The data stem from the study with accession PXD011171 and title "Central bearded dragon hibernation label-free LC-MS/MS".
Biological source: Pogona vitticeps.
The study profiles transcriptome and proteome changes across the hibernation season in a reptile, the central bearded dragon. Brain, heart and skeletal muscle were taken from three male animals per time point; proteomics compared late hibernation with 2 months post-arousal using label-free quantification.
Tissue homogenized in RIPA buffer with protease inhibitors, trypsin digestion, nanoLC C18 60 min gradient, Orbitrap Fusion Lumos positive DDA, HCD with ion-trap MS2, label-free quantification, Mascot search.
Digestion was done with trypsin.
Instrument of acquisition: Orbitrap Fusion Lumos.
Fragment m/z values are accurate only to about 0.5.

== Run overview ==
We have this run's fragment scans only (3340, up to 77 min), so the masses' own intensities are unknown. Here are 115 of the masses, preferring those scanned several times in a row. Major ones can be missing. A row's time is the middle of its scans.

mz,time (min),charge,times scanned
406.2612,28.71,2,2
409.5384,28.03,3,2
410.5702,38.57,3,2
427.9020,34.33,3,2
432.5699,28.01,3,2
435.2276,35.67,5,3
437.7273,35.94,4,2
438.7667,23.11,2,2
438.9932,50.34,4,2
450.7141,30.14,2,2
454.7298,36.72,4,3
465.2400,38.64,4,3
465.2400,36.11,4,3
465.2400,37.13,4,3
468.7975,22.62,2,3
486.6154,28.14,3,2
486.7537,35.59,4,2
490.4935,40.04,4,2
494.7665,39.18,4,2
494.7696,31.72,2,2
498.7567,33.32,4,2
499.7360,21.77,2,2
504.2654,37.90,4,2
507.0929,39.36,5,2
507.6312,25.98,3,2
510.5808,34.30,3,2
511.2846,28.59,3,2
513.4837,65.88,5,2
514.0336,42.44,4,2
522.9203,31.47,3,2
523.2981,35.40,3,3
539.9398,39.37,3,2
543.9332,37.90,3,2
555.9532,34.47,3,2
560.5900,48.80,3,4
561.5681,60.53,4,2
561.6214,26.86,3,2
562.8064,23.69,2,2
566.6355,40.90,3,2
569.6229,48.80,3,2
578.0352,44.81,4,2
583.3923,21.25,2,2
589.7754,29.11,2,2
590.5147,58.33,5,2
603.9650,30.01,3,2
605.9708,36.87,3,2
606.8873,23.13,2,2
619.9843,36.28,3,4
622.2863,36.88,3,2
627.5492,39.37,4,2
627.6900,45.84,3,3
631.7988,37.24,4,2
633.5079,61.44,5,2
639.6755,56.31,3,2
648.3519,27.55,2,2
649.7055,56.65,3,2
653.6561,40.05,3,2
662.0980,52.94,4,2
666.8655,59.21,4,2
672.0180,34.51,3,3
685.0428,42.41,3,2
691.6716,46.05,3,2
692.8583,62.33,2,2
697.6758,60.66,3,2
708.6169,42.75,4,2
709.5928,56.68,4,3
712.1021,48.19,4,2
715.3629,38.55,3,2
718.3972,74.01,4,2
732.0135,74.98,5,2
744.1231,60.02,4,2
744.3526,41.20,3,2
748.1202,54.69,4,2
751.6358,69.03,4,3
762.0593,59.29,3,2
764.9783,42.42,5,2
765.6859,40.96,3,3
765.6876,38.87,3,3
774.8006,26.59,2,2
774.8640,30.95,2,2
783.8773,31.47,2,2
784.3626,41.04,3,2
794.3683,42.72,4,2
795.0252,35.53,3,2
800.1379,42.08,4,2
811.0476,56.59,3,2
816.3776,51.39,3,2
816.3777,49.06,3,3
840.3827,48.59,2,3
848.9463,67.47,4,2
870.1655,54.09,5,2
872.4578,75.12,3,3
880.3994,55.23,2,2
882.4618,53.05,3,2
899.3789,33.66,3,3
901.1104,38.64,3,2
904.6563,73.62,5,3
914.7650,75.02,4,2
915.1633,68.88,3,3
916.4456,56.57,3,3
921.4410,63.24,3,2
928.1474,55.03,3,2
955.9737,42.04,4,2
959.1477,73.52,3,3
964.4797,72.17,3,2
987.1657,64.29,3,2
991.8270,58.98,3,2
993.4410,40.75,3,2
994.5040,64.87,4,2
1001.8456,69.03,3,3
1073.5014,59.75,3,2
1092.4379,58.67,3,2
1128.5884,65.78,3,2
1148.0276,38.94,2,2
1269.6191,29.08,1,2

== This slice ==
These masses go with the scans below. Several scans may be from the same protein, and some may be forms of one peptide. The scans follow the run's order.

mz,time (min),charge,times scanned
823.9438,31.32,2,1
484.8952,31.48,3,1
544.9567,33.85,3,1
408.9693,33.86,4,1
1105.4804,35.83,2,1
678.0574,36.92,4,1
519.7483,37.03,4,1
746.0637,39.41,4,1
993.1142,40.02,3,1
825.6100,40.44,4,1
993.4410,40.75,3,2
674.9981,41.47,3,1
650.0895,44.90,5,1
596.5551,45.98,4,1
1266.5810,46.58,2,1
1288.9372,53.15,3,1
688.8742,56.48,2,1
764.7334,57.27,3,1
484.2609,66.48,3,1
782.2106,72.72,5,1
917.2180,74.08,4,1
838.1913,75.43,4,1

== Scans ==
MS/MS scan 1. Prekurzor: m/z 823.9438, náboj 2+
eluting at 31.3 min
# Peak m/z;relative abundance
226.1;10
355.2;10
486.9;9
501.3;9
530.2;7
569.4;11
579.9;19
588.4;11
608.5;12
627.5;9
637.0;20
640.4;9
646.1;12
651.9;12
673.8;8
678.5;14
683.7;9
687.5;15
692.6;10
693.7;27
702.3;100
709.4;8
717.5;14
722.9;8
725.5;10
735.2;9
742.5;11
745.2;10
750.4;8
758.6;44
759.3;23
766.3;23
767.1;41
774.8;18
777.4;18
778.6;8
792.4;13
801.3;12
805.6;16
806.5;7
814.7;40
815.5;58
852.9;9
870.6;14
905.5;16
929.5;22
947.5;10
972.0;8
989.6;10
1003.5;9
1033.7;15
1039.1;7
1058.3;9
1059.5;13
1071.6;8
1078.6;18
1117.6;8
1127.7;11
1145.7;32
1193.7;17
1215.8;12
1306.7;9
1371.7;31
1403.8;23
Assignments: 569.4 is y5, 640.4 is y6 +A, 777.4 is y7 +H, 905.5 is y8 +K, 1033.7 is y9 +K, 1193.7 is y10 +C[+57.0215], 1306.7 is y11 +L, 1403.8 is y12 +P, 702.3 is y12++, 742.5 is b6, 870.6 is b7 +K, 1078.6 is b9 +HA, 1215.8 is b10 +H, 608.5 is b10++, 651.9 is b11++ +S, 758.6 is b13++ +VN, 226.1 is b2-H2O, 725.5 is b6-NH3, 989.6 is b8-H2O, 814.7 is precursor-H2O++, 778.6 is y7 isotope
Candidates, best first:
* DKPLC[+57.0215]KKHAHSVNI 0.99
Source protein: PDZ and LIM domain protein 5 isoform X1 (PDLIM5, A0ABM5GK33)

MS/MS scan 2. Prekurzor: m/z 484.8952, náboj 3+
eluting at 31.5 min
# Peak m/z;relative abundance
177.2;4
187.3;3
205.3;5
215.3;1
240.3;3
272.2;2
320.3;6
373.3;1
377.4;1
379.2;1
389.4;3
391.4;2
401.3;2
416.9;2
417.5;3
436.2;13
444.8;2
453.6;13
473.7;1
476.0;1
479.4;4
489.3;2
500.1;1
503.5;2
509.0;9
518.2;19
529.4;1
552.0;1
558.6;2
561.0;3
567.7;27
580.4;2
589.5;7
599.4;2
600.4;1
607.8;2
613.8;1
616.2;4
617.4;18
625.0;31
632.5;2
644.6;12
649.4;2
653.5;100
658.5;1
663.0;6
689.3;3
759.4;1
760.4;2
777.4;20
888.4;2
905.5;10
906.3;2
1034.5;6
Assignments: 617.4 is y5, 777.4 is y6 +C[+57.0215], 389.4 is y6++, 905.5 is y7 +K, 453.6 is y7++, 1034.5 is y8 +E, 518.2 is y8++, 567.7 is y9++ +V, 625.0 is y10++ +D, 653.5 is y11++ +G, 205.3 is b2 +FG, 760.4 is y6-NH3, 509.0 is y8-H2O++, 177.2 is a2, 436.2 is y11+++ or b11+++, 906.3 is y7 isotope
Candidates, best first:
* FGDVEKC[+57.0215]PRC[+57.0215]GK 0.99
Source protein: Cysteine and glycine-rich protein 3 (CSRP3, A0A6J0SQ70)

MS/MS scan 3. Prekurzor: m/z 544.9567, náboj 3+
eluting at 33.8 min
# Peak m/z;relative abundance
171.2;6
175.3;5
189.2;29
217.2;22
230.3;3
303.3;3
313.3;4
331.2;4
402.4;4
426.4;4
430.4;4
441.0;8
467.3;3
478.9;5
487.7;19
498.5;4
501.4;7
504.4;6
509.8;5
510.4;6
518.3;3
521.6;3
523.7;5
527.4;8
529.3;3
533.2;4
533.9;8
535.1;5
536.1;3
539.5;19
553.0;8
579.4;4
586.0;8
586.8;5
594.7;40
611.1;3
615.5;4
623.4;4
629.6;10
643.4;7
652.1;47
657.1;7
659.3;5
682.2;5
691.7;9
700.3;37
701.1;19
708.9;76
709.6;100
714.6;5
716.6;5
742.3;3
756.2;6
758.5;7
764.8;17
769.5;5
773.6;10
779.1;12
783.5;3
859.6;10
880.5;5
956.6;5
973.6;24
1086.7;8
Assignments: 175.3 is y1 +R, 402.4 is y3 +VK, 501.4 is y4 +V, 629.6 is y5 +K, 758.5 is y6 +E, 859.6 is y7 +T, 430.4 is y7++, 973.6 is y8 +N, 487.7 is y8++, 1086.7 is y9 +I, 594.7 is y10++ +T, 652.1 is y11++ +D, 708.9 is y12++ +N, 773.6 is y13++ +E, 217.2 is b2 +SE, 331.2 is b3 +N, 956.6 is y8-NH3, 529.3 is b5-H2O, 189.2 is a2, 764.8 is y13-H2O++ or y13-NH3++
Candidates, best first:
* SENDTINTEKVVKR 0.99
Source protein: Sorbin and SH3 domain-containing protein 1 isoform X1 (SORBS1, A0ABM5FZZ8)

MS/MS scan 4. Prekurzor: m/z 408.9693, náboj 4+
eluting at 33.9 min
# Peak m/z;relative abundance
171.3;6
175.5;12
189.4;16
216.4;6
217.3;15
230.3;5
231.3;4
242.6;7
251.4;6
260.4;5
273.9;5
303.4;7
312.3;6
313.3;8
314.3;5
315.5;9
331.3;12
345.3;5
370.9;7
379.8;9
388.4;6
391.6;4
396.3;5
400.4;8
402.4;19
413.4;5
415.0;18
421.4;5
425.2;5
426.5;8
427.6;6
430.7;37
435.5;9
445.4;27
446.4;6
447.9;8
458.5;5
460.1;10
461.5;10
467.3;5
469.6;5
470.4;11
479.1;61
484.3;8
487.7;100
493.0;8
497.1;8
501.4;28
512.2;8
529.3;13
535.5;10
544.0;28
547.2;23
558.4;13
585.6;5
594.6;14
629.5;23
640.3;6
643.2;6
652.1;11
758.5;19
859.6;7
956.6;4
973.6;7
Same neutral mass as scan 3, in a different charge state and at about the same time. The peaks in common include scan 3's y5, y6, y7, y7++, y8, y8++, y10++ and y11++.
Assignments: 303.4 is y2 +KR, 402.4 is y3 +V, 501.4 is y4 +V, 251.4 is y4++, 629.5 is y5 +K, 315.5 is y5++, 758.5 is y6 +E, 379.8 is y6++, 859.6 is y7 +T, 430.7 is y7++, 973.6 is y8 +N, 487.7 is y8++, 544.0 is y9++ +I, 594.6 is y10++ +T, 652.1 is y11++ +D, 217.3 is b2 +SE, 331.3 is b3 +N, 547.2 is b5 +DT, 529.3 is b5-H2O
Candidates, best first:
* SENDTINTEKVVKR 0.99
Source protein: Sorbin and SH3 domain-containing protein 1 isoform X1 (SORBS1, A0ABM5FZZ8)

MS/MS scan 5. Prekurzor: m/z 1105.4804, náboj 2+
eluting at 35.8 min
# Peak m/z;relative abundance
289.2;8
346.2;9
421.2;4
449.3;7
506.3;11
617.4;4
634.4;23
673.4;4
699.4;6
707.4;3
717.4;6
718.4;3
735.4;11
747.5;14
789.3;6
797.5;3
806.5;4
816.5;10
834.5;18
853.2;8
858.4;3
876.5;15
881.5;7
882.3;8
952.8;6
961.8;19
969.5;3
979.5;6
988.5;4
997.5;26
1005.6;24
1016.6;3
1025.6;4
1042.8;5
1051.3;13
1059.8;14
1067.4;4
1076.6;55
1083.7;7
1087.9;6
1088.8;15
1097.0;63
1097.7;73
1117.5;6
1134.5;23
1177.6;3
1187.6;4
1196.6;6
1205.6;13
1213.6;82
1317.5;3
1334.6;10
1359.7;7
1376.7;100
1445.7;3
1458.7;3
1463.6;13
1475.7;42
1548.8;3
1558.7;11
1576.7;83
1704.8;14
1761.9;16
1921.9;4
Assignments: 346.2 is y3 +NGR, 747.5 is y6 +IQC[+57.0215], 876.5 is y7 +E, 1005.6 is y8 +E, 1076.6 is y9 +A, 1213.6 is y10 +H, 1376.7 is y11 +Y, 1475.7 is y12 +V, 1576.7 is y13 +T, 1761.9 is y15 +GK, 881.5 is y15++, 1921.9 is y16 +C[+57.0215], 961.8 is y16++, 1025.6 is y18++ +GA, 289.2 is b3 +C[+57.0215]GA, 449.3 is b4 +C[+57.0215], 735.4 is b7 +GKT, 834.5 is b8 +V, 997.5 is b9 +Y, 1134.5 is b10 +H, 1205.6 is b11 +A, 1334.6 is b12 +E, 1463.6 is b13 +E, 858.4 is y7-H2O, 988.5 is y8-NH3, 1196.6 is y10-NH3, 1359.7 is y11-NH3, 1458.7 is y12-NH3, 1016.6 is y18-H2O++, 717.4 is b7-H2O, 816.5 is b8-H2O, 979.5 is b9-H2O, 1117.5 is b10-NH3, 1187.6 is b11-H2O, 1317.5 is b12-NH3, 1445.7 is b13-H2O, 1558.7 is b14-H2O, 421.2 is a4, 707.4 is a7, 806.5 is a8, 969.5 is a9, 1177.6 is a11, 1548.8 is a14, 506.3 is y4 or b5, 634.4 is y5 or b6, 1704.8 is b15 or y14, 1097.0 is precursor-H2O++
Candidates, best first:
* C[+57.0215]GAC[+57.0215]GKTVYHAEEIQC[+57.0215]NGR 0.99
Source protein: Cysteine and glycine-rich protein 3 (CSRP3, A0A6J0SQ70)

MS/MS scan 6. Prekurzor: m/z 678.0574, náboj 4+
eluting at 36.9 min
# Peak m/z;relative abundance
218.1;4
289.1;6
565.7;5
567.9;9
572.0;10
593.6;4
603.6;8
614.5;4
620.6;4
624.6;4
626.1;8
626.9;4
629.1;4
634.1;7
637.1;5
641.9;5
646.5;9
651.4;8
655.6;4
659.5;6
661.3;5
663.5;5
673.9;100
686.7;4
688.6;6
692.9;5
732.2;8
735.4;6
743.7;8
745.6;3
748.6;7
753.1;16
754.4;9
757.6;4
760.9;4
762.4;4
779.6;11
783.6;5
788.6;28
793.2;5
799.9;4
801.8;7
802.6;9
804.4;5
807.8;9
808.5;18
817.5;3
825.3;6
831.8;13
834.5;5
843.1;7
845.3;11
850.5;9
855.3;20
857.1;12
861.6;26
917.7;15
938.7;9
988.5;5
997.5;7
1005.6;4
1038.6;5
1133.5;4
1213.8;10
Relative to scan 5, the neutral mass is about 499.25 Da heavier. Recurring here: that scan's b3, b7, b8 and b9. Shifted by that mass: that scan's y3 to 845.3 (y7 here).
Assignments: 845.3 is y7, 1005.6 is y8 +C[+57.0215], 1133.5 is y9 +Q, 688.6 is y11++ +EI, 753.1 is y12++ +E, 857.1 is y14++ +HA, 572.0 is y14+++, 938.7 is y15++ +Y, 626.1 is y15+++, 1038.6 is y17++ +TV, 807.8 is y20+++ +C[+57.0215]GK, 831.8 is y21+++ +A, 850.5 is y22+++ +G, 218.1 is b2 +C[+57.0215]G, 289.1 is b3 +A, 634.1 is b6 +C[+57.0215]GK, 735.4 is b7 +T, 834.5 is b8 +V, 997.5 is b9 +Y, 567.9 is b10++ +H, 1213.8 is b21++, 855.3 is b22+++ +H, 754.4 is y19+++ or b20-H2O+++, 788.6 is y13++ or b14++, 673.9 is precursor-H2O++++
Candidates, best first:
* C[+57.0215]GAC[+57.0215]GKTVYHAEEIQC[+57.0215]NGRSFHK 0.99
Source protein: Cysteine and glycine-rich protein 3 (CSRP3, A0A6J0SQ70)

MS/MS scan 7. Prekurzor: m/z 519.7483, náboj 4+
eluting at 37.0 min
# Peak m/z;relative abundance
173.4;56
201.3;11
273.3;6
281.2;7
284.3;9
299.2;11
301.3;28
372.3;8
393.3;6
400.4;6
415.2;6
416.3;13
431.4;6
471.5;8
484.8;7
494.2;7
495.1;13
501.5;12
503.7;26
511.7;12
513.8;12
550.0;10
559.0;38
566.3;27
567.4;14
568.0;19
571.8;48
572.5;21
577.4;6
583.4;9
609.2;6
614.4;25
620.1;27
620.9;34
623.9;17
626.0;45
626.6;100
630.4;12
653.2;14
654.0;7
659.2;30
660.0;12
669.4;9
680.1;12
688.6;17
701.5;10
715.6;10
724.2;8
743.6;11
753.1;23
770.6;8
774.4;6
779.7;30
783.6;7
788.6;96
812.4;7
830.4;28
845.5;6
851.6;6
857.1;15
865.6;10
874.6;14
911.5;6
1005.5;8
Against scan 6, this peptide measures about 633.24 Da lighter. The peaks in common include that scan's y7, y8, y11++, y12++, y14++, y14+++ and y15+++. Moved by the same mass: that scan's b8 to 201.3 (b2 here).
Assignments: 284.3 is y2 +HK, 431.4 is y3 +F, 845.5 is y7, 1005.5 is y8 +C[+57.0215], 503.7 is y8++, 623.9 is y10++ +IQ, 688.6 is y11++ +E, 753.1 is y12++ +E, 788.6 is y13++ +A, 857.1 is y14++ +H, 571.8 is y14+++, 626.0 is y15+++ +Y, 659.2 is y16+++ +V, 201.3 is b2 +TV, 701.5 is b6, 830.4 is b7 +E, 812.4 is b7-H2O, 173.4 is a2, 779.7 is b13++ or y13-H2O++
Candidates, best first:
* TVYHAEEIQC[+57.0215]NGRSFHK 0.99
Source protein: Cysteine and glycine-rich protein 3 (CSRP3, A0A6J0SQ70)

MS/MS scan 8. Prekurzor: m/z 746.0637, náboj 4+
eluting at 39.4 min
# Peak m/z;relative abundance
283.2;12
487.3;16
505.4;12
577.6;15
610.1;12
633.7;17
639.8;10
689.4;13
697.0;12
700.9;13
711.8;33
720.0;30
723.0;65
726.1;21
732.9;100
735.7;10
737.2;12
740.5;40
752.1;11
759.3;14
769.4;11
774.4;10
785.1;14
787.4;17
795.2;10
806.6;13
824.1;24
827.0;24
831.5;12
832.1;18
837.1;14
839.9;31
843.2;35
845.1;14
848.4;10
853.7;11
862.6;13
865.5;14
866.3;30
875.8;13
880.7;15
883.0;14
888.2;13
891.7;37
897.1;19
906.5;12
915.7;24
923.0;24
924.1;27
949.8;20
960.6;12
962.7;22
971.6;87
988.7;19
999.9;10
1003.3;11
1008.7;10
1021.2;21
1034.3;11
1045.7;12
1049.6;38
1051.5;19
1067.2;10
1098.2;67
Assignments: 888.2 is y6, 1051.5 is y7 +Y, 891.7 is y14++, 971.6 is y15++ +C[+57.0215], 1021.2 is y16++ +V, 1049.6 is y17++ +G, 1098.2 is y18++ +P, 505.4 is b5, 787.4 is b8 +PAN, 769.4 is b8-H2O
Candidates, best first:
* C[+57.0215]SASVPANPGVC[+57.0215]GNC[+57.0215]GENVYQC[+57.0215]HKC[+57.0215]R 0.90
Source protein: E3 ubiquitin-protein ligase UBR4 isoform X1 (UBR4, A0ABM5EK92)

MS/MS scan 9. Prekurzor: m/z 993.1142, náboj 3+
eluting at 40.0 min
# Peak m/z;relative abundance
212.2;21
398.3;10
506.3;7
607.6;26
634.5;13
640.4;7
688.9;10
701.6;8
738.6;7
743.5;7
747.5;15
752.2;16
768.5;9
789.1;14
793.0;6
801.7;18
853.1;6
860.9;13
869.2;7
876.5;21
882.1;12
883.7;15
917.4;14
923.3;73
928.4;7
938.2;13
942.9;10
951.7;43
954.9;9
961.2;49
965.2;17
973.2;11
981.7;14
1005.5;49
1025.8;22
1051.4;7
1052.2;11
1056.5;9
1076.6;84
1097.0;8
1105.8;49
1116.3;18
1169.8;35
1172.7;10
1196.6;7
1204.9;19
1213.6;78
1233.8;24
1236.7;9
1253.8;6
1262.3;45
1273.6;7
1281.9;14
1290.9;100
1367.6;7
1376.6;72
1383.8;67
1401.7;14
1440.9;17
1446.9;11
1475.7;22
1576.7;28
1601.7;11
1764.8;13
Against scan 5, this peptide measures about 767.37 Da heavier. Recurring here: that scan's y7, y8, y9, y10, y11, y12, y13 and y18++. Moved by the same mass: that scan's b3 to 1056.5 (b11 here), b8 to 1601.7 (b16 here), b9 to 1764.8 (b17 here).
Assignments: 506.3 is y4, 747.5 is y6 +IQ, 876.5 is y7 +E, 1005.5 is y8 +E, 1076.6 is y9 +A, 1213.6 is y10 +H, 607.6 is y10++, 1376.6 is y11 +Y, 688.9 is y11++, 1475.7 is y12 +V, 1576.7 is y13 +T, 789.1 is y13++, 853.1 is y14++ +K, 1025.8 is y18++, 1105.8 is y19++ +C[+57.0215], 1169.8 is y20++ +K, 1233.8 is y22++ +GA, 1262.3 is y23++ +G, 1290.9 is y24++ +G, 860.9 is y24+++, 1383.8 is y25++ +W, 1440.9 is y26++ +N, 212.2 is b2 +PN, 398.3 is b3 +W, 640.4 is b7, 768.5 is b8 +K, 928.4 is b9 +C[+57.0215], 1056.5 is b11 +GA, 1273.6 is b13 +C[+57.0215]G, 1401.7 is b14 +K, 752.2 is b15++ +T, 1601.7 is b16 +V, 801.7 is b16++, 1764.8 is b17 +Y, 951.7 is b18++ +H, 1051.4 is b20++ +AE, 1116.3 is b21++ +E, 1172.7 is b22++ +I, 1236.7 is b23++ +Q, 1281.9 is y24-H2O++, 961.2 is y26+++ or y16++
Candidates, best first:
* PNWGGGAKC[+57.0215]GAC[+57.0215]GKTVYHAEEIQC[+57.0215]NGR 0.99
Source protein: Cysteine and glycine-rich protein 3 (CSRP3, A0A6J0SQ70)

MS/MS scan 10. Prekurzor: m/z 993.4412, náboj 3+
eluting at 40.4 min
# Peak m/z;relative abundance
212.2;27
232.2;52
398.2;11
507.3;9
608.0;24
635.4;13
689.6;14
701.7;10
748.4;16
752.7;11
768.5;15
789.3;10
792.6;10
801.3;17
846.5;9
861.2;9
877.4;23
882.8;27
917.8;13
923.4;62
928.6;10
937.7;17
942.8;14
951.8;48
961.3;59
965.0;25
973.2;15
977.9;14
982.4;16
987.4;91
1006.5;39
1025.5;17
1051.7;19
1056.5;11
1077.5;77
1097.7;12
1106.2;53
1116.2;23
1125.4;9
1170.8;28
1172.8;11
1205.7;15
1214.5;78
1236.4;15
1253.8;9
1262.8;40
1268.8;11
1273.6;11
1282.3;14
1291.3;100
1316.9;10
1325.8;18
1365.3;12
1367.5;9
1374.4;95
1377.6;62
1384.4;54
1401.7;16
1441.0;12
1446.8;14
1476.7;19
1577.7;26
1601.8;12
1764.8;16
Relative to scan 9, this peptide measures about 0.98 Da heavier. The peaks in common include scan 9's b21++, b22++, y10++, y13++, y19++, y23++, y24++ and y24+++.
Assignments: 232.2 is y2 +GR, 507.3 is y4 +C[+57.0215]N[+0.9840], 635.4 is y5 +Q, 748.4 is y6 +I, 877.4 is y7 +E, 1006.5 is y8 +E, 1077.5 is y9 +A, 1214.5 is y10 +H, 608.0 is y10++, 1377.6 is y11 +Y, 689.6 is y11++, 1476.7 is y12 +V, 1577.7 is y13 +T, 789.3 is y13++, 1106.2 is y19++, 1205.7 is y21++ +AK, 1262.8 is y23++ +GG, 1291.3 is y24++ +G, 861.2 is y24+++, 1384.4 is y25++ +W, 923.4 is y25+++, 961.3 is y26+++ +N, 212.2 is b2 +PN, 398.2 is b3 +W, 768.5 is b8, 1056.5 is b11 +C[+57.0215]GA, 1273.6 is b13 +C[+57.0215]G, 1401.7 is b14 +K, 1601.8 is b16 +TV, 801.3 is b16++, 1764.8 is b17 +Y, 882.8 is b17++, 951.8 is b18++ +H, 1051.7 is b20++ +AE, 1116.2 is b21++ +E, 1172.8 is b22++ +I, 1316.9 is b24++ +QC[+57.0215], 1374.4 is b25++ +N[+0.9840], 1253.8 is y23-H2O++, 1282.3 is y24-H2O++, 792.6 is b16-H2O++, 977.9 is b19-H2O++, 1365.3 is b25-H2O++, 701.7 is b14++ or b20+++
Candidates, best first:
* PNWGGGAKC[+57.0215]GAC[+57.0215]GKTVYHAEEIQC[+57.0215]N[+0.9840]GR 0.99
Source protein: Cysteine and glycine-rich protein 3 (CSRP3, A0A6J0SQ70)

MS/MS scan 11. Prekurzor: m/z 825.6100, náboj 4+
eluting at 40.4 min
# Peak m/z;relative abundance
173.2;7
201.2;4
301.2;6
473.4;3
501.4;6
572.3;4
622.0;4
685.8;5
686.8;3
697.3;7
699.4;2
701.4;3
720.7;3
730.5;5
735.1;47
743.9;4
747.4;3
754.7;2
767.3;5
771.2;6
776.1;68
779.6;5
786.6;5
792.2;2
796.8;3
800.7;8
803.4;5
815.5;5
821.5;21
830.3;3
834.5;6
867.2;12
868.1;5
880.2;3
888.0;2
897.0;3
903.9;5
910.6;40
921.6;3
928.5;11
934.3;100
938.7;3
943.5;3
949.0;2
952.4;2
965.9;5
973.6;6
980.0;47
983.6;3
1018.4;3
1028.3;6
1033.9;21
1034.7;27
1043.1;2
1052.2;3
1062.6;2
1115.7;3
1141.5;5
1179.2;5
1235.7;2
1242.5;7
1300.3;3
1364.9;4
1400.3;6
Against scan 7, this peptide measures about 1223.45 Da heavier. Recurring here: that scan's b2, b6 and b7. Moved by the same mass, divided by the ion's charge: that scan's y10++ to 1235.7 (y19++ here), y11++ to 1300.3 (y20++ here), y12++ to 1364.9 (y21++ here), y13++ to 1400.3 (y22++ here), y15+++ to 1033.9 (y24+++ here).
Assignments: 697.3 is y5, 834.5 is y6 +H, 1141.5 is y8 +C[+57.0215]F, 1242.5 is y9 +T, 1034.7 is y16++, 1179.2 is y18++ +QC[+57.0215], 1235.7 is y19++ +I, 1300.3 is y20++ +E, 867.2 is y20+++, 1364.9 is y21++ +E, 1400.3 is y22++ +A, 1033.9 is y24+++ +YH, 201.2 is b2 +TV, 501.4 is b4 +YH, 572.3 is b5 +A, 701.4 is b6 +E, 830.3 is b7 +E, 943.5 is b8 +I, 897.0 is b15++, 173.2 is a2, 821.5 is precursor-H2O++++
Candidates, best first:
* TVYHAEEIQC[+57.0215]NGRSFHKTC[+57.0215]FHC[+57.0215]MAC[+57.0215]R 0.99
Source protein: Cysteine and glycine-rich protein 3 (CSRP3, A0A6J0SQ70)

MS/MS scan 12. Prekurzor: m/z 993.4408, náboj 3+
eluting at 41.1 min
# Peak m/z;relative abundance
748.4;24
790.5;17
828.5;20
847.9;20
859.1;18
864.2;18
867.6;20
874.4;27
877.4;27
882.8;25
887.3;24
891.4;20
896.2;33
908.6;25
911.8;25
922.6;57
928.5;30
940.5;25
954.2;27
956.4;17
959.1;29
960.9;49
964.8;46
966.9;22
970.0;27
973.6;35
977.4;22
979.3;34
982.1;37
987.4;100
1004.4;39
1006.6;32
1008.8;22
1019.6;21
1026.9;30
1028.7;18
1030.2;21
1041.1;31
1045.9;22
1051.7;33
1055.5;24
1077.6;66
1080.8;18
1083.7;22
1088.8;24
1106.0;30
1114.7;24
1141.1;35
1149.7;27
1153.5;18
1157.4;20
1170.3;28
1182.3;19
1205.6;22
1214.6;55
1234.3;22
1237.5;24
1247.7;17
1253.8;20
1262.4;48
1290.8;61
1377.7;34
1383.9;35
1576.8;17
Same precursor as scan 10. Recurring here: scan 10's y6, y7, y8, y9, y10, y11, y19++ and y21++.
Assignments: 748.4 is y6, 877.4 is y7 +E, 1006.6 is y8 +E, 1077.6 is y9 +A, 1214.6 is y10 +H, 1377.7 is y11 +Y, 1106.0 is y19++, 1170.3 is y20++ +K, 1205.6 is y21++ +A, 1234.3 is y22++ +G, 928.5 is b9, 1051.7 is b20++, 1253.8 is y23-H2O++
Candidates, best first:
* PNWGGGAKC[+57.0215]GAC[+57.0215]GKTVYHAEEIQC[+57.0215]N[+0.9840]GR 0.80
* PNWGGGAKC[+57.0215]GAC[+57.0215]GKTVYHAEEIQ[+0.9840]C[+57.0215]NGR 0.15
Too few site-determining ions to place the modification firmly.
Source protein: Cysteine and glycine-rich protein 3 (CSRP3, A0A6J0SQ70)

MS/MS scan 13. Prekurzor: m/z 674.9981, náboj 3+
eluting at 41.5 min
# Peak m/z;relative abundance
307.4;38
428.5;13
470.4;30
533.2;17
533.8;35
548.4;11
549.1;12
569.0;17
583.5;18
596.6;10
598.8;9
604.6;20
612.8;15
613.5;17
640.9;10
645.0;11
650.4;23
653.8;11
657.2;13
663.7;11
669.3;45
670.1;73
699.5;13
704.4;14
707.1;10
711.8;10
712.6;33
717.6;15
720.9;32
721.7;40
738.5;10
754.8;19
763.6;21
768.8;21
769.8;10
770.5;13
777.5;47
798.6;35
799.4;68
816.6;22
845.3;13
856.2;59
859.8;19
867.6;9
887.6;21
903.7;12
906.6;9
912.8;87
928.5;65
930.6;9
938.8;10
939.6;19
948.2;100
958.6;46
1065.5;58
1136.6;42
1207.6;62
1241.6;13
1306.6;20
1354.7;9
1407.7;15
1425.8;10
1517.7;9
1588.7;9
Assignments: 307.4 is y2 +C[+57.0215]K, 712.6 is y5 +EIY, 799.4 is y6 +S, 928.5 is y7 +E, 1065.5 is y8 +H, 1136.6 is y9 +A, 569.0 is y9++, 1207.6 is y10 +A, 604.6 is y10++, 1306.6 is y11 +V, 653.8 is y11++, 1407.7 is y12 +T, 704.4 is y12++, 754.8 is y13++ +T, 798.6 is y14++ +S, 856.2 is y15++ +D, 912.8 is y16++ +L, 948.2 is y17++ +A, 428.5 is b4, 717.6 is b7 +STT, 816.6 is b8 +V, 887.6 is b9 +A, 958.6 is b10 +A, 548.4 is b11++ +H, 612.8 is b12++ +E, 720.9 is b14++ +SE, 777.5 is b15++ +I, 645.0 is y11-H2O++, 903.7 is y16-H2O++, 699.5 is b7-H2O, 669.3 is precursor-H2O+++
Candidates, best first:
* KALDSTTVAAHESEIYC[+57.0215]K 0.99
Source protein: Cysteine and glycine-rich protein 3 (CSRP3, A0A6J0SQ70)

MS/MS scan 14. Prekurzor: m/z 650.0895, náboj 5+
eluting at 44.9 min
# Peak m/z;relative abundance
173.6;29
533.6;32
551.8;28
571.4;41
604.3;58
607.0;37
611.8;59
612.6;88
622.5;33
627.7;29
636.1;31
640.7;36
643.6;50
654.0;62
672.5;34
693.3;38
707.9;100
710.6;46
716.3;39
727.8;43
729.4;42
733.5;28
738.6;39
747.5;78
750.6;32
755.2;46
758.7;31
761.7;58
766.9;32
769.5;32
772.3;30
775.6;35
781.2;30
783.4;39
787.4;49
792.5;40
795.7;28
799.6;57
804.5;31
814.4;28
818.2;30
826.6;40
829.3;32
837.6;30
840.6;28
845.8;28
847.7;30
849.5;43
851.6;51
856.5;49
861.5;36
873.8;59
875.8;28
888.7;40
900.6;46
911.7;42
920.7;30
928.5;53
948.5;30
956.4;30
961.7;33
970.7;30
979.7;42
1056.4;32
Assignments: 928.5 is y7, 755.2 is y13++, 826.6 is b13++, 920.7 is b15++ +ST, 1056.4 is b18++ +TVA, 845.8 is b22+++, 847.7 is y22+++ or y15-NH3++
Candidates, best first:
* TC[+57.0215]FHC[+57.0215]MAC[+57.0215]RKALDSTTVAAHESEIYC[+57.0215]K 0.98
Source protein: Cysteine and glycine-rich protein 3 (CSRP3, A0A6J0SQ70)

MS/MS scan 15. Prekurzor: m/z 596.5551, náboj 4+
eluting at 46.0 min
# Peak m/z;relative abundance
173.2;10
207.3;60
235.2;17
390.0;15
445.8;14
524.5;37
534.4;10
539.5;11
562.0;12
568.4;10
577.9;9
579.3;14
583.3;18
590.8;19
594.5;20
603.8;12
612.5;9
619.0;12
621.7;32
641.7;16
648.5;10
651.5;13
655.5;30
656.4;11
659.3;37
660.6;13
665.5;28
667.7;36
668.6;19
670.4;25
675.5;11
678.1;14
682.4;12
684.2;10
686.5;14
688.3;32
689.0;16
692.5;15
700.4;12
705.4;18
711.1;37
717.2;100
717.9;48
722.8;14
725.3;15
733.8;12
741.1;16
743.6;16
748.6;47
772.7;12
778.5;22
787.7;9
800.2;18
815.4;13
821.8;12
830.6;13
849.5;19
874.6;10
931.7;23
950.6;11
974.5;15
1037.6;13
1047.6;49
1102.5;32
Assignments: 594.5 is y5, 665.5 is y6 +A, 778.5 is y7 +L, 390.0 is y7++, 849.5 is y8 +A, 950.6 is y9 +T, 1047.6 is y10 +P, 524.5 is y10++, 830.6 is y15++, 583.3 is y16+++ +S, 931.7 is y17++ +D, 621.7 is y17+++, 659.3 is y18+++ +I, 688.3 is y19+++ +S, 235.2 is b2 +SF, 207.3 is a2, 717.2 is y20+++ or b13++
Candidates, best first:
* SFSSIDSNRDVQPTALAAKGYR 0.99
Source protein: Sorbin and SH3 domain-containing protein 1 isoform X1 (SORBS1, A0ABM5FZZ8)

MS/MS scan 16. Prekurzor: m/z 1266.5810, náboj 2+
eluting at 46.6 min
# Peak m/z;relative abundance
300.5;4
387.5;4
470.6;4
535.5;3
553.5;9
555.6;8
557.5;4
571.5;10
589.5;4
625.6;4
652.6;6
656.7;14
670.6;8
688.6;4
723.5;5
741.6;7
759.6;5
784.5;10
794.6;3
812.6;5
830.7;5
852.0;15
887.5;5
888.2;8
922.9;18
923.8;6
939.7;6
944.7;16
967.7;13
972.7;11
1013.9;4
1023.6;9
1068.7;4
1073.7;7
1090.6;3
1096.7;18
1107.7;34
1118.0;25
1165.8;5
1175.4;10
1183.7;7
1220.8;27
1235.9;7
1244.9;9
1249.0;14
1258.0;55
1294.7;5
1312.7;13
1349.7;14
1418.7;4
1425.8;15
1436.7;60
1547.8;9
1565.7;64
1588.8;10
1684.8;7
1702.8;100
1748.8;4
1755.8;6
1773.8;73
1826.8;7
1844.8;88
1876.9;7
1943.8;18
Assignments: 555.6 is y4, 784.5 is y6 +KT, 944.7 is y7 +C[+57.0215], 1107.7 is y8 +Y, 1220.8 is y9 +I, 1349.7 is y10 +E, 1436.7 is y11 +S, 1565.7 is y12 +E, 1702.8 is y13 +H, 852.0 is y13++, 1773.8 is y14 +A, 887.5 is y14++, 1844.8 is y15 +A, 922.9 is y15++, 1943.8 is y16 +V, 972.7 is y16++, 1073.7 is y18++ +TT, 387.5 is b4, 589.5 is b6 +TT, 688.6 is b7 +V, 759.6 is b8 +A, 830.7 is b9 +A, 967.7 is b10 +H, 1096.7 is b11 +E, 1183.7 is b12 +S, 1312.7 is b13 +E, 1425.8 is b14 +I, 1588.8 is b15 +Y, 1748.8 is b16 +C[+57.0215], 1876.9 is b17 +K, 1090.6 is y8-NH3, 1418.7 is y11-H2O, 1547.8 is y12-H2O, 1684.8 is y13-H2O, 1755.8 is y14-H2O, 1826.8 is y15-H2O, 571.5 is b6-H2O, 670.6 is b7-H2O, 741.6 is b8-H2O, 812.6 is b9-H2O, 1294.7 is b13-H2O, 939.7 is a10, 1068.7 is a11, 656.7 is y5 or b13++, 1258.0 is precursor-H2O++
Candidates, best first:
* ALDSTTVAAHESEIYC[+57.0215]KTC[+57.0215]YGR 0.99
Source protein: Cysteine and glycine-rich protein 3 (CSRP3, A0A6J0SQ70)

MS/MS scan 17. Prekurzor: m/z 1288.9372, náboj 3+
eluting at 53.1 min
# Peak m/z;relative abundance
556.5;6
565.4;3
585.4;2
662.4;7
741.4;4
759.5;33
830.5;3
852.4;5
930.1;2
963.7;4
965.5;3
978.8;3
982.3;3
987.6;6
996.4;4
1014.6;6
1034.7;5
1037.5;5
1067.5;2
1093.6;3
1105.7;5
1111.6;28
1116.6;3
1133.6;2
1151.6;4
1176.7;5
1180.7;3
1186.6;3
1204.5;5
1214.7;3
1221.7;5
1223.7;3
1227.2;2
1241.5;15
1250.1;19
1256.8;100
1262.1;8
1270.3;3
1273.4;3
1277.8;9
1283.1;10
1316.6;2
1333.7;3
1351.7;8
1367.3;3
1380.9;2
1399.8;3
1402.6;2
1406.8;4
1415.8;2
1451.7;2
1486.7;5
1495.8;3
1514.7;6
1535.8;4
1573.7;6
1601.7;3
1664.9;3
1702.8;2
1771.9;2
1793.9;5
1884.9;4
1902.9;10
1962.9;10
Assignments: 565.4 is y5, 662.4 is y6 +P, 830.5 is y8 +AP, 1014.6 is y10 +PS, 1111.6 is y11 +P, 556.5 is y11++, 1399.8 is y13 +C[+57.0215]Q, 1486.7 is y14 +S, 1573.7 is y15 +S, 1962.9 is y18 +PEY, 585.4 is b6, 1037.5 is b10, 1151.6 is b11 +N, 1351.7 is b13 +SL, 1514.7 is b14 +Y, 1601.7 is b15 +S, 1702.8 is b16 +T, 1902.9 is b18 +SL, 1093.6 is y11-H2O, 1133.6 is b11-H2O, 1333.7 is b13-H2O, 1771.9 is b17-H2O, 759.5 is y7 or b8, 1283.1 is precursor-H2O+++
Candidates, best first:
* KLSNAASSYDNSLYSTSLPEYSSC[+57.0215]QPPSAPPPSYAK 0.90
Source protein: Protein enabled homolog isoform X1 (ENAH, A0A6J0T4E5)

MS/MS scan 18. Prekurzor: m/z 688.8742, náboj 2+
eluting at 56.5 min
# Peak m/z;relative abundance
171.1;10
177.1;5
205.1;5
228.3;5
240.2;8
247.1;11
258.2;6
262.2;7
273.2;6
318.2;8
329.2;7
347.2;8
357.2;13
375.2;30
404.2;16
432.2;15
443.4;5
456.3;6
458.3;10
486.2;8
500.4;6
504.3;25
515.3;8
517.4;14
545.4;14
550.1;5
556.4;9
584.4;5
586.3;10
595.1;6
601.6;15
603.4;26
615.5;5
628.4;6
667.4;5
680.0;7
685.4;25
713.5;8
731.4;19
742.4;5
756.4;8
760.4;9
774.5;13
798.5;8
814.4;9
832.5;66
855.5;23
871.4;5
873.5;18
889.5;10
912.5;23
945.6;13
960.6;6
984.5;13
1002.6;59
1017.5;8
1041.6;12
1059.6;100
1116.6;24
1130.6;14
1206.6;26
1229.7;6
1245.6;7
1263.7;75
Assignments: 247.1 is y2 +VE, 504.3 is y4 +EK, 603.4 is y5 +V, 731.4 is y6 +Q, 832.5 is y7 +T, 945.6 is y8 +L, 1002.6 is y9 +G, 1059.6 is y10 +G, 1206.6 is y11 +F, 1263.7 is y12 +G, 171.1 is b2 +IG, 318.2 is b3 +F, 432.2 is b5 +GG, 545.4 is b6 +L, 774.5 is b8 +TQ, 873.5 is b9 +V, 1130.6 is b11 +EK, 1229.7 is b12 +V, 486.2 is y4-H2O, 586.3 is y5-NH3, 713.5 is y6-H2O, 814.4 is y7-H2O, 1041.6 is y10-H2O, 1245.6 is y12-H2O, 628.4 is b7-H2O, 756.4 is b8-H2O, 855.5 is b9-H2O, 347.2 is a4, 404.2 is a5, 517.4 is a6, 357.2 is b4-H2O or y3-H2O, 375.2 is y3 or b4, 984.5 is b10-H2O or y9-H2O, 680.0 is precursor-H2O++
Candidates, best first:
* IGFGGLTQVEKVE 0.99
Source protein: Cysteine and glycine-rich protein 3 (CSRP3, A0A6J0SQ70)

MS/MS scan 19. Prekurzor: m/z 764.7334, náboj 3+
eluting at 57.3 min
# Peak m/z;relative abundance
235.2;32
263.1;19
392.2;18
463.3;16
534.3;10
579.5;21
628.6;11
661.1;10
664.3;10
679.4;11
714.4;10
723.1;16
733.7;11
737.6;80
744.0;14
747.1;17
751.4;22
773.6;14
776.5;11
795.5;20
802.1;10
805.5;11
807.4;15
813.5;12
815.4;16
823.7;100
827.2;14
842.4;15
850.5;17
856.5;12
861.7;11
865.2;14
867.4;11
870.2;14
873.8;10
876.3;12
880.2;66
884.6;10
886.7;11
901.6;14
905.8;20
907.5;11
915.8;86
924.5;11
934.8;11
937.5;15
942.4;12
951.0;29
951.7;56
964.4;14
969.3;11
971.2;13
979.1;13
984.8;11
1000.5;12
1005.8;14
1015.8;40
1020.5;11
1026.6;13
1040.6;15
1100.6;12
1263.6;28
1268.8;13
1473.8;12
Assignments: 964.4 is y7, 1263.6 is y10 +GLE, 1473.8 is y12 +PI, 737.6 is y12++, 823.7 is y14++ +GD, 880.2 is y15++ +L, 915.8 is y16++ +A, 951.0 is y17++ +A, 1015.8 is y18++ +E, 263.1 is b2 +DF, 392.2 is b3 +E, 463.3 is b4 +A, 235.2 is a2, 534.3 is b5 or y4-NH3
Candidates, best first:
* DFEAALGDPIGLEKERQIYK 0.90
Source protein: Sorbin and SH3 domain-containing protein 1 isoform X1 (SORBS1, A0ABM5FZZ8)

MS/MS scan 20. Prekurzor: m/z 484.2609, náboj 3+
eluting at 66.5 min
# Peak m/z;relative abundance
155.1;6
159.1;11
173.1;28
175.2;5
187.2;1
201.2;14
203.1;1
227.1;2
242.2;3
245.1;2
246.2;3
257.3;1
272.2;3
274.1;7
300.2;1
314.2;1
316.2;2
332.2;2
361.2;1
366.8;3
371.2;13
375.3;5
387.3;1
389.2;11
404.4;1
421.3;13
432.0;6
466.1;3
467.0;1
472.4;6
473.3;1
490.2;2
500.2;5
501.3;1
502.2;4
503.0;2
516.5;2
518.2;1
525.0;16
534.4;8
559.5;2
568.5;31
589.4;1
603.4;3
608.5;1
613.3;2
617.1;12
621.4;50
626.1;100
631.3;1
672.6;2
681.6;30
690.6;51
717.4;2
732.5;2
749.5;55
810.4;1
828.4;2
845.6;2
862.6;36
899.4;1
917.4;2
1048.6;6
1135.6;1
Assignments: 175.2 is y1 +R, 274.1 is y2 +V, 421.3 is y3 +F, 534.4 is y4 +L, 621.4 is y5 +S, 749.5 is y6 +K, 375.3 is y6++, 862.6 is y7 +L, 432.0 is y7++, 1048.6 is y8 +W, 525.0 is y8++, 568.5 is y9++ +S, 626.1 is y10++ +D, 690.6 is y11++ +E, 201.2 is b2 +AE, 316.2 is b3 +D, 917.4 is b8, 603.4 is y5-H2O, 732.5 is y6-NH3, 559.5 is y9-H2O++, 617.1 is y10-H2O++, 681.6 is y11-H2O++, 173.1 is a2, 159.1 is imm(W)
Candidates, best first:
* AEDSWLKSLFVR 0.99
Source protein: Protein NipSnap homolog 2 isoform X1 (NIPSNAP2, A0A6J0UN77)

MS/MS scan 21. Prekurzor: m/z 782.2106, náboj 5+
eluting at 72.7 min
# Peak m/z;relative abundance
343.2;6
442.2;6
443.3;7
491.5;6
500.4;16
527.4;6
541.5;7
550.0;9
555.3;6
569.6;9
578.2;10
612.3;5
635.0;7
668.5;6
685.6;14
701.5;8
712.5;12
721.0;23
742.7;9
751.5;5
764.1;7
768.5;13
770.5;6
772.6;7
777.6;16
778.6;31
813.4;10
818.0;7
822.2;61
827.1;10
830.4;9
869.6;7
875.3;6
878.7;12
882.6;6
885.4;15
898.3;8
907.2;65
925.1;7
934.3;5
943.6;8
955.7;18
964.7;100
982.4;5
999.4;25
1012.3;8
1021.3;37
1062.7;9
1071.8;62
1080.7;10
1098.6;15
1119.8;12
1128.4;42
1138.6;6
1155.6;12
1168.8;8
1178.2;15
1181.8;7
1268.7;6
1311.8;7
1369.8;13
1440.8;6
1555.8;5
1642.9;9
Assignments: 701.5 is y6, 830.4 is y7 +E, 943.6 is y8 +L, 1080.7 is y9 +H, 1181.8 is y10 +T, 1369.8 is y12 +GM, 685.6 is y12++, 1555.8 is y14 +AD, 1642.9 is y15 +S, 822.2 is y15++, 878.7 is y16++ +I, 907.2 is y17++ +G, 964.7 is y18++ +D, 1021.3 is y19++ +I, 1071.8 is y20++ +T, 1128.4 is y21++ +L, 885.4 is b10, 443.3 is b10++, 999.4 is b11 +N, 500.4 is b11++, 1098.6 is b12 +V, 550.0 is b12++, 1155.6 is b13 +G, 578.2 is b13++, 1268.7 is b14 +I, 635.0 is b14++, 1440.8 is b16 +GD, 721.0 is b16++, 777.6 is b17++ +I, 827.1 is b18++ +V, 934.3 is b20++ +LT, 1138.6 is b13-NH3, 768.5 is b17-H2O++, 925.1 is b20-H2O++, 1062.7 is y20-H2O++ or y9-H2O
Candidates, best first:
* LSDGGKAANANVGIGDIVLTIDGISADGMTHLEAQNKIK 0.99
Source protein: PDZ and LIM domain protein 5 isoform X1 (PDLIM5, A0ABM5GK33)

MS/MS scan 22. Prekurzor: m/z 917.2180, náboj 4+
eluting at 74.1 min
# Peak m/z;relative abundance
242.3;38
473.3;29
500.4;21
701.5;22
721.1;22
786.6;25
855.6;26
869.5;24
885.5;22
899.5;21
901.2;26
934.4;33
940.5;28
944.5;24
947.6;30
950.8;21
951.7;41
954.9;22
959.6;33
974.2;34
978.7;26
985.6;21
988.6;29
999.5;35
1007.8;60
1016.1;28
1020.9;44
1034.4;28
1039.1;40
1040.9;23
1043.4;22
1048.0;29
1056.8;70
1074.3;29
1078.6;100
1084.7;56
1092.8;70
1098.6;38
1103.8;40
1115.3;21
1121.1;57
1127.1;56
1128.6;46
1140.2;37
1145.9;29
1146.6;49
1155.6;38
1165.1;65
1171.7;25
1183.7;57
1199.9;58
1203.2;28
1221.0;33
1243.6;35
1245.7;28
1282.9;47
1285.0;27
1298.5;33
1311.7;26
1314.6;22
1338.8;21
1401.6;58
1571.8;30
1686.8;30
Compared with scan 21, the neutral mass is about 241.17 Da lighter. The peaks in common include scan 21's b10, b11, b11++, b12, b13, b16++ and b20++. Moved by the same mass, divided by the ion's charge: scan 21's y10 to 940.5 (y8 here), y12 to 1128.6 (y10 here), y14 to 1314.6 (y12 here), y15 to 1401.6 (y13 here), y15++ to 701.5 (y13++ here).
Assignments: 940.5 is y8, 1128.6 is y10 +GM, 1243.6 is y11 +D, 1314.6 is y12 +A, 1401.6 is y13 +S, 701.5 is y13++, 1571.8 is y15 +GI, 786.6 is y15++, 1686.8 is y16 +D, 1007.8 is y19++ +LTI, 1199.9 is y23++, 1285.0 is y25++ +GI, 885.5 is b10, 999.5 is b11 +N, 500.4 is b11++, 1098.6 is b12 +V, 1155.6 is b13 +G, 721.1 is b16++ +IGD, 934.4 is b20++, 1298.5 is b28++, 1039.1 is b22-H2O++, 1203.2 is b26-H2O++, 1048.0 is b22++ or y20-H2O++
Candidates, best first:
* LSDGGKAANANVGIGDIVLTIDGISADGMTHLEAQNK 0.99
Source protein: PDZ and LIM domain protein 5 isoform X1 (PDLIM5, A0ABM5GK33)

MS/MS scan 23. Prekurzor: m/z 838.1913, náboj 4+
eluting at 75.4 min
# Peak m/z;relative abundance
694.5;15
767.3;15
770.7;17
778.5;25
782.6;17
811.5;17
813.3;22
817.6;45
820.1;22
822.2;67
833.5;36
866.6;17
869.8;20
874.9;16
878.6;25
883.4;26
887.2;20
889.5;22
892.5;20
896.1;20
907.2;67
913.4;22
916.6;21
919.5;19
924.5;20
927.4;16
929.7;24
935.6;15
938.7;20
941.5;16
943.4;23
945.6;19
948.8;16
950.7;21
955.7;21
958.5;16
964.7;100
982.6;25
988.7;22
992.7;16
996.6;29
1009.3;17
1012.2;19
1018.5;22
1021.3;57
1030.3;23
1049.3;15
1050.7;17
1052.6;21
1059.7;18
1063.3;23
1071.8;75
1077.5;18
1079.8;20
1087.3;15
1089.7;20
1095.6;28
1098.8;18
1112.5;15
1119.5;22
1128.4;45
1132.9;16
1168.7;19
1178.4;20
Against scan 21, this peptide measures about 557.28 Da lighter. Shared peaks include that scan's y8, y15++, y16++, y17++, y18++, y19++, y20++ and y21++. Moved by the same mass: that scan's b16 to 883.4 (b10 here).
Assignments: 943.4 is y8, 822.2 is y15++, 878.6 is y16++ +I, 907.2 is y17++ +G, 964.7 is y18++ +D, 1021.3 is y19++ +I, 1071.8 is y20++ +T, 1128.4 is y21++ +L, 883.4 is b10, 996.6 is b11 +I, 1095.6 is b12 +V
Candidates, best first:
* AANANVGIGDIVLTIDGISADGMTHLEAQNKIK 0.90
Source protein: PDZ and LIM domain protein 5 isoform X1 (PDLIM5, A0ABM5GK33)

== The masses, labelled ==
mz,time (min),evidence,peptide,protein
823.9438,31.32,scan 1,DKPLC[+57.0215]KKHAHSVNI,PDLIM5
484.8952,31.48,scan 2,FGDVEKC[+57.0215]PRC[+57.0215]GK,CSRP3
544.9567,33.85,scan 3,SENDTINTEKVVKR,SORBS1
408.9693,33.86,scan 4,SENDTINTEKVVKR,SORBS1
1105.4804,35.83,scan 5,C[+57.0215]GAC[+57.0215]GKTVYHAEEIQC[+57.0215]NGR,CSRP3
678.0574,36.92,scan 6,C[+57.0215]GAC[+57.0215]GKTVYHAEEIQC[+57.0215]NGRSFHK,CSRP3
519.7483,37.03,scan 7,TVYHAEEIQC[+57.0215]NGRSFHK,CSRP3
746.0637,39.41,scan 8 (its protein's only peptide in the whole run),C[+57.0215]SASVPANPGVC[+57.0215]GNC[+57.0215]GENVYQC[+57.0215]HKC[+57.0215]R,UBR4 (rests on one peptide)
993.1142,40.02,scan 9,PNWGGGAKC[+57.0215]GAC[+57.0215]GKTVYHAEEIQC[+57.0215]NGR,CSRP3
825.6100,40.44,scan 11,TVYHAEEIQC[+57.0215]NGRSFHKTC[+57.0215]FHC[+57.0215]MAC[+57.0215]R,CSRP3
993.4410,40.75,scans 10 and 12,PNWGGGAKC[+57.0215]GAC[+57.0215]GKTVYHAEEIQC[+57.0215]N[+0.9840]GR,CSRP3
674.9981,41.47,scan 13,KALDSTTVAAHESEIYC[+57.0215]K,CSRP3
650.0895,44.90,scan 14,TC[+57.0215]FHC[+57.0215]MAC[+57.0215]RKALDSTTVAAHESEIYC[+57.0215]K,CSRP3
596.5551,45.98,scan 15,SFSSIDSNRDVQPTALAAKGYR,SORBS1
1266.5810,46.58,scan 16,ALDSTTVAAHESEIYC[+57.0215]KTC[+57.0215]YGR,CSRP3
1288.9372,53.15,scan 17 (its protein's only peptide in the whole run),KLSNAASSYDNSLYSTSLPEYSSC[+57.0215]QPPSAPPPSYAK,ENAH (rests on one peptide)
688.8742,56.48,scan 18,IGFGGLTQVEKVE,CSRP3
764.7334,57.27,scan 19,DFEAALGDPIGLEKERQIYK,SORBS1
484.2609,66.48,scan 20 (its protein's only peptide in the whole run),AEDSWLKSLFVR,NIPSNAP2 (rests on one peptide)
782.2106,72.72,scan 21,LSDGGKAANANVGIGDIVLTIDGISADGMTHLEAQNKIK,PDLIM5
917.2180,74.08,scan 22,LSDGGKAANANVGIGDIVLTIDGISADGMTHLEAQNK,PDLIM5
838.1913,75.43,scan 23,AANANVGIGDIVLTIDGISADGMTHLEAQNKIK,PDLIM5

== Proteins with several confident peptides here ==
- Scans 1, 21, 22 and 23: 4 peptides of PDZ and LIM domain protein 5 isoform X1 (PDLIM5, A0ABM5GK33). These scans cover residues 33-71 and 886-899 of its 899 residues.
- Scans 2, 5, 6, 7, 9, 10, 11, 12, 13, 14, 16 and 18: 10 peptides of Cysteine and glycine-rich protein 3 (CSRP3, A0A6J0SQ70). These scans cover residues 2-64, 115-126 and 182-194 of its 194 residues.
- Scans 3, 4, 15 and 19: 3 peptides of Sorbin and SH3 domain-containing protein 1 isoform X1 (SORBS1, A0ABM5FZZ8). These scans cover residues 82-103, 722-735 and 906-925 of its 2131 residues.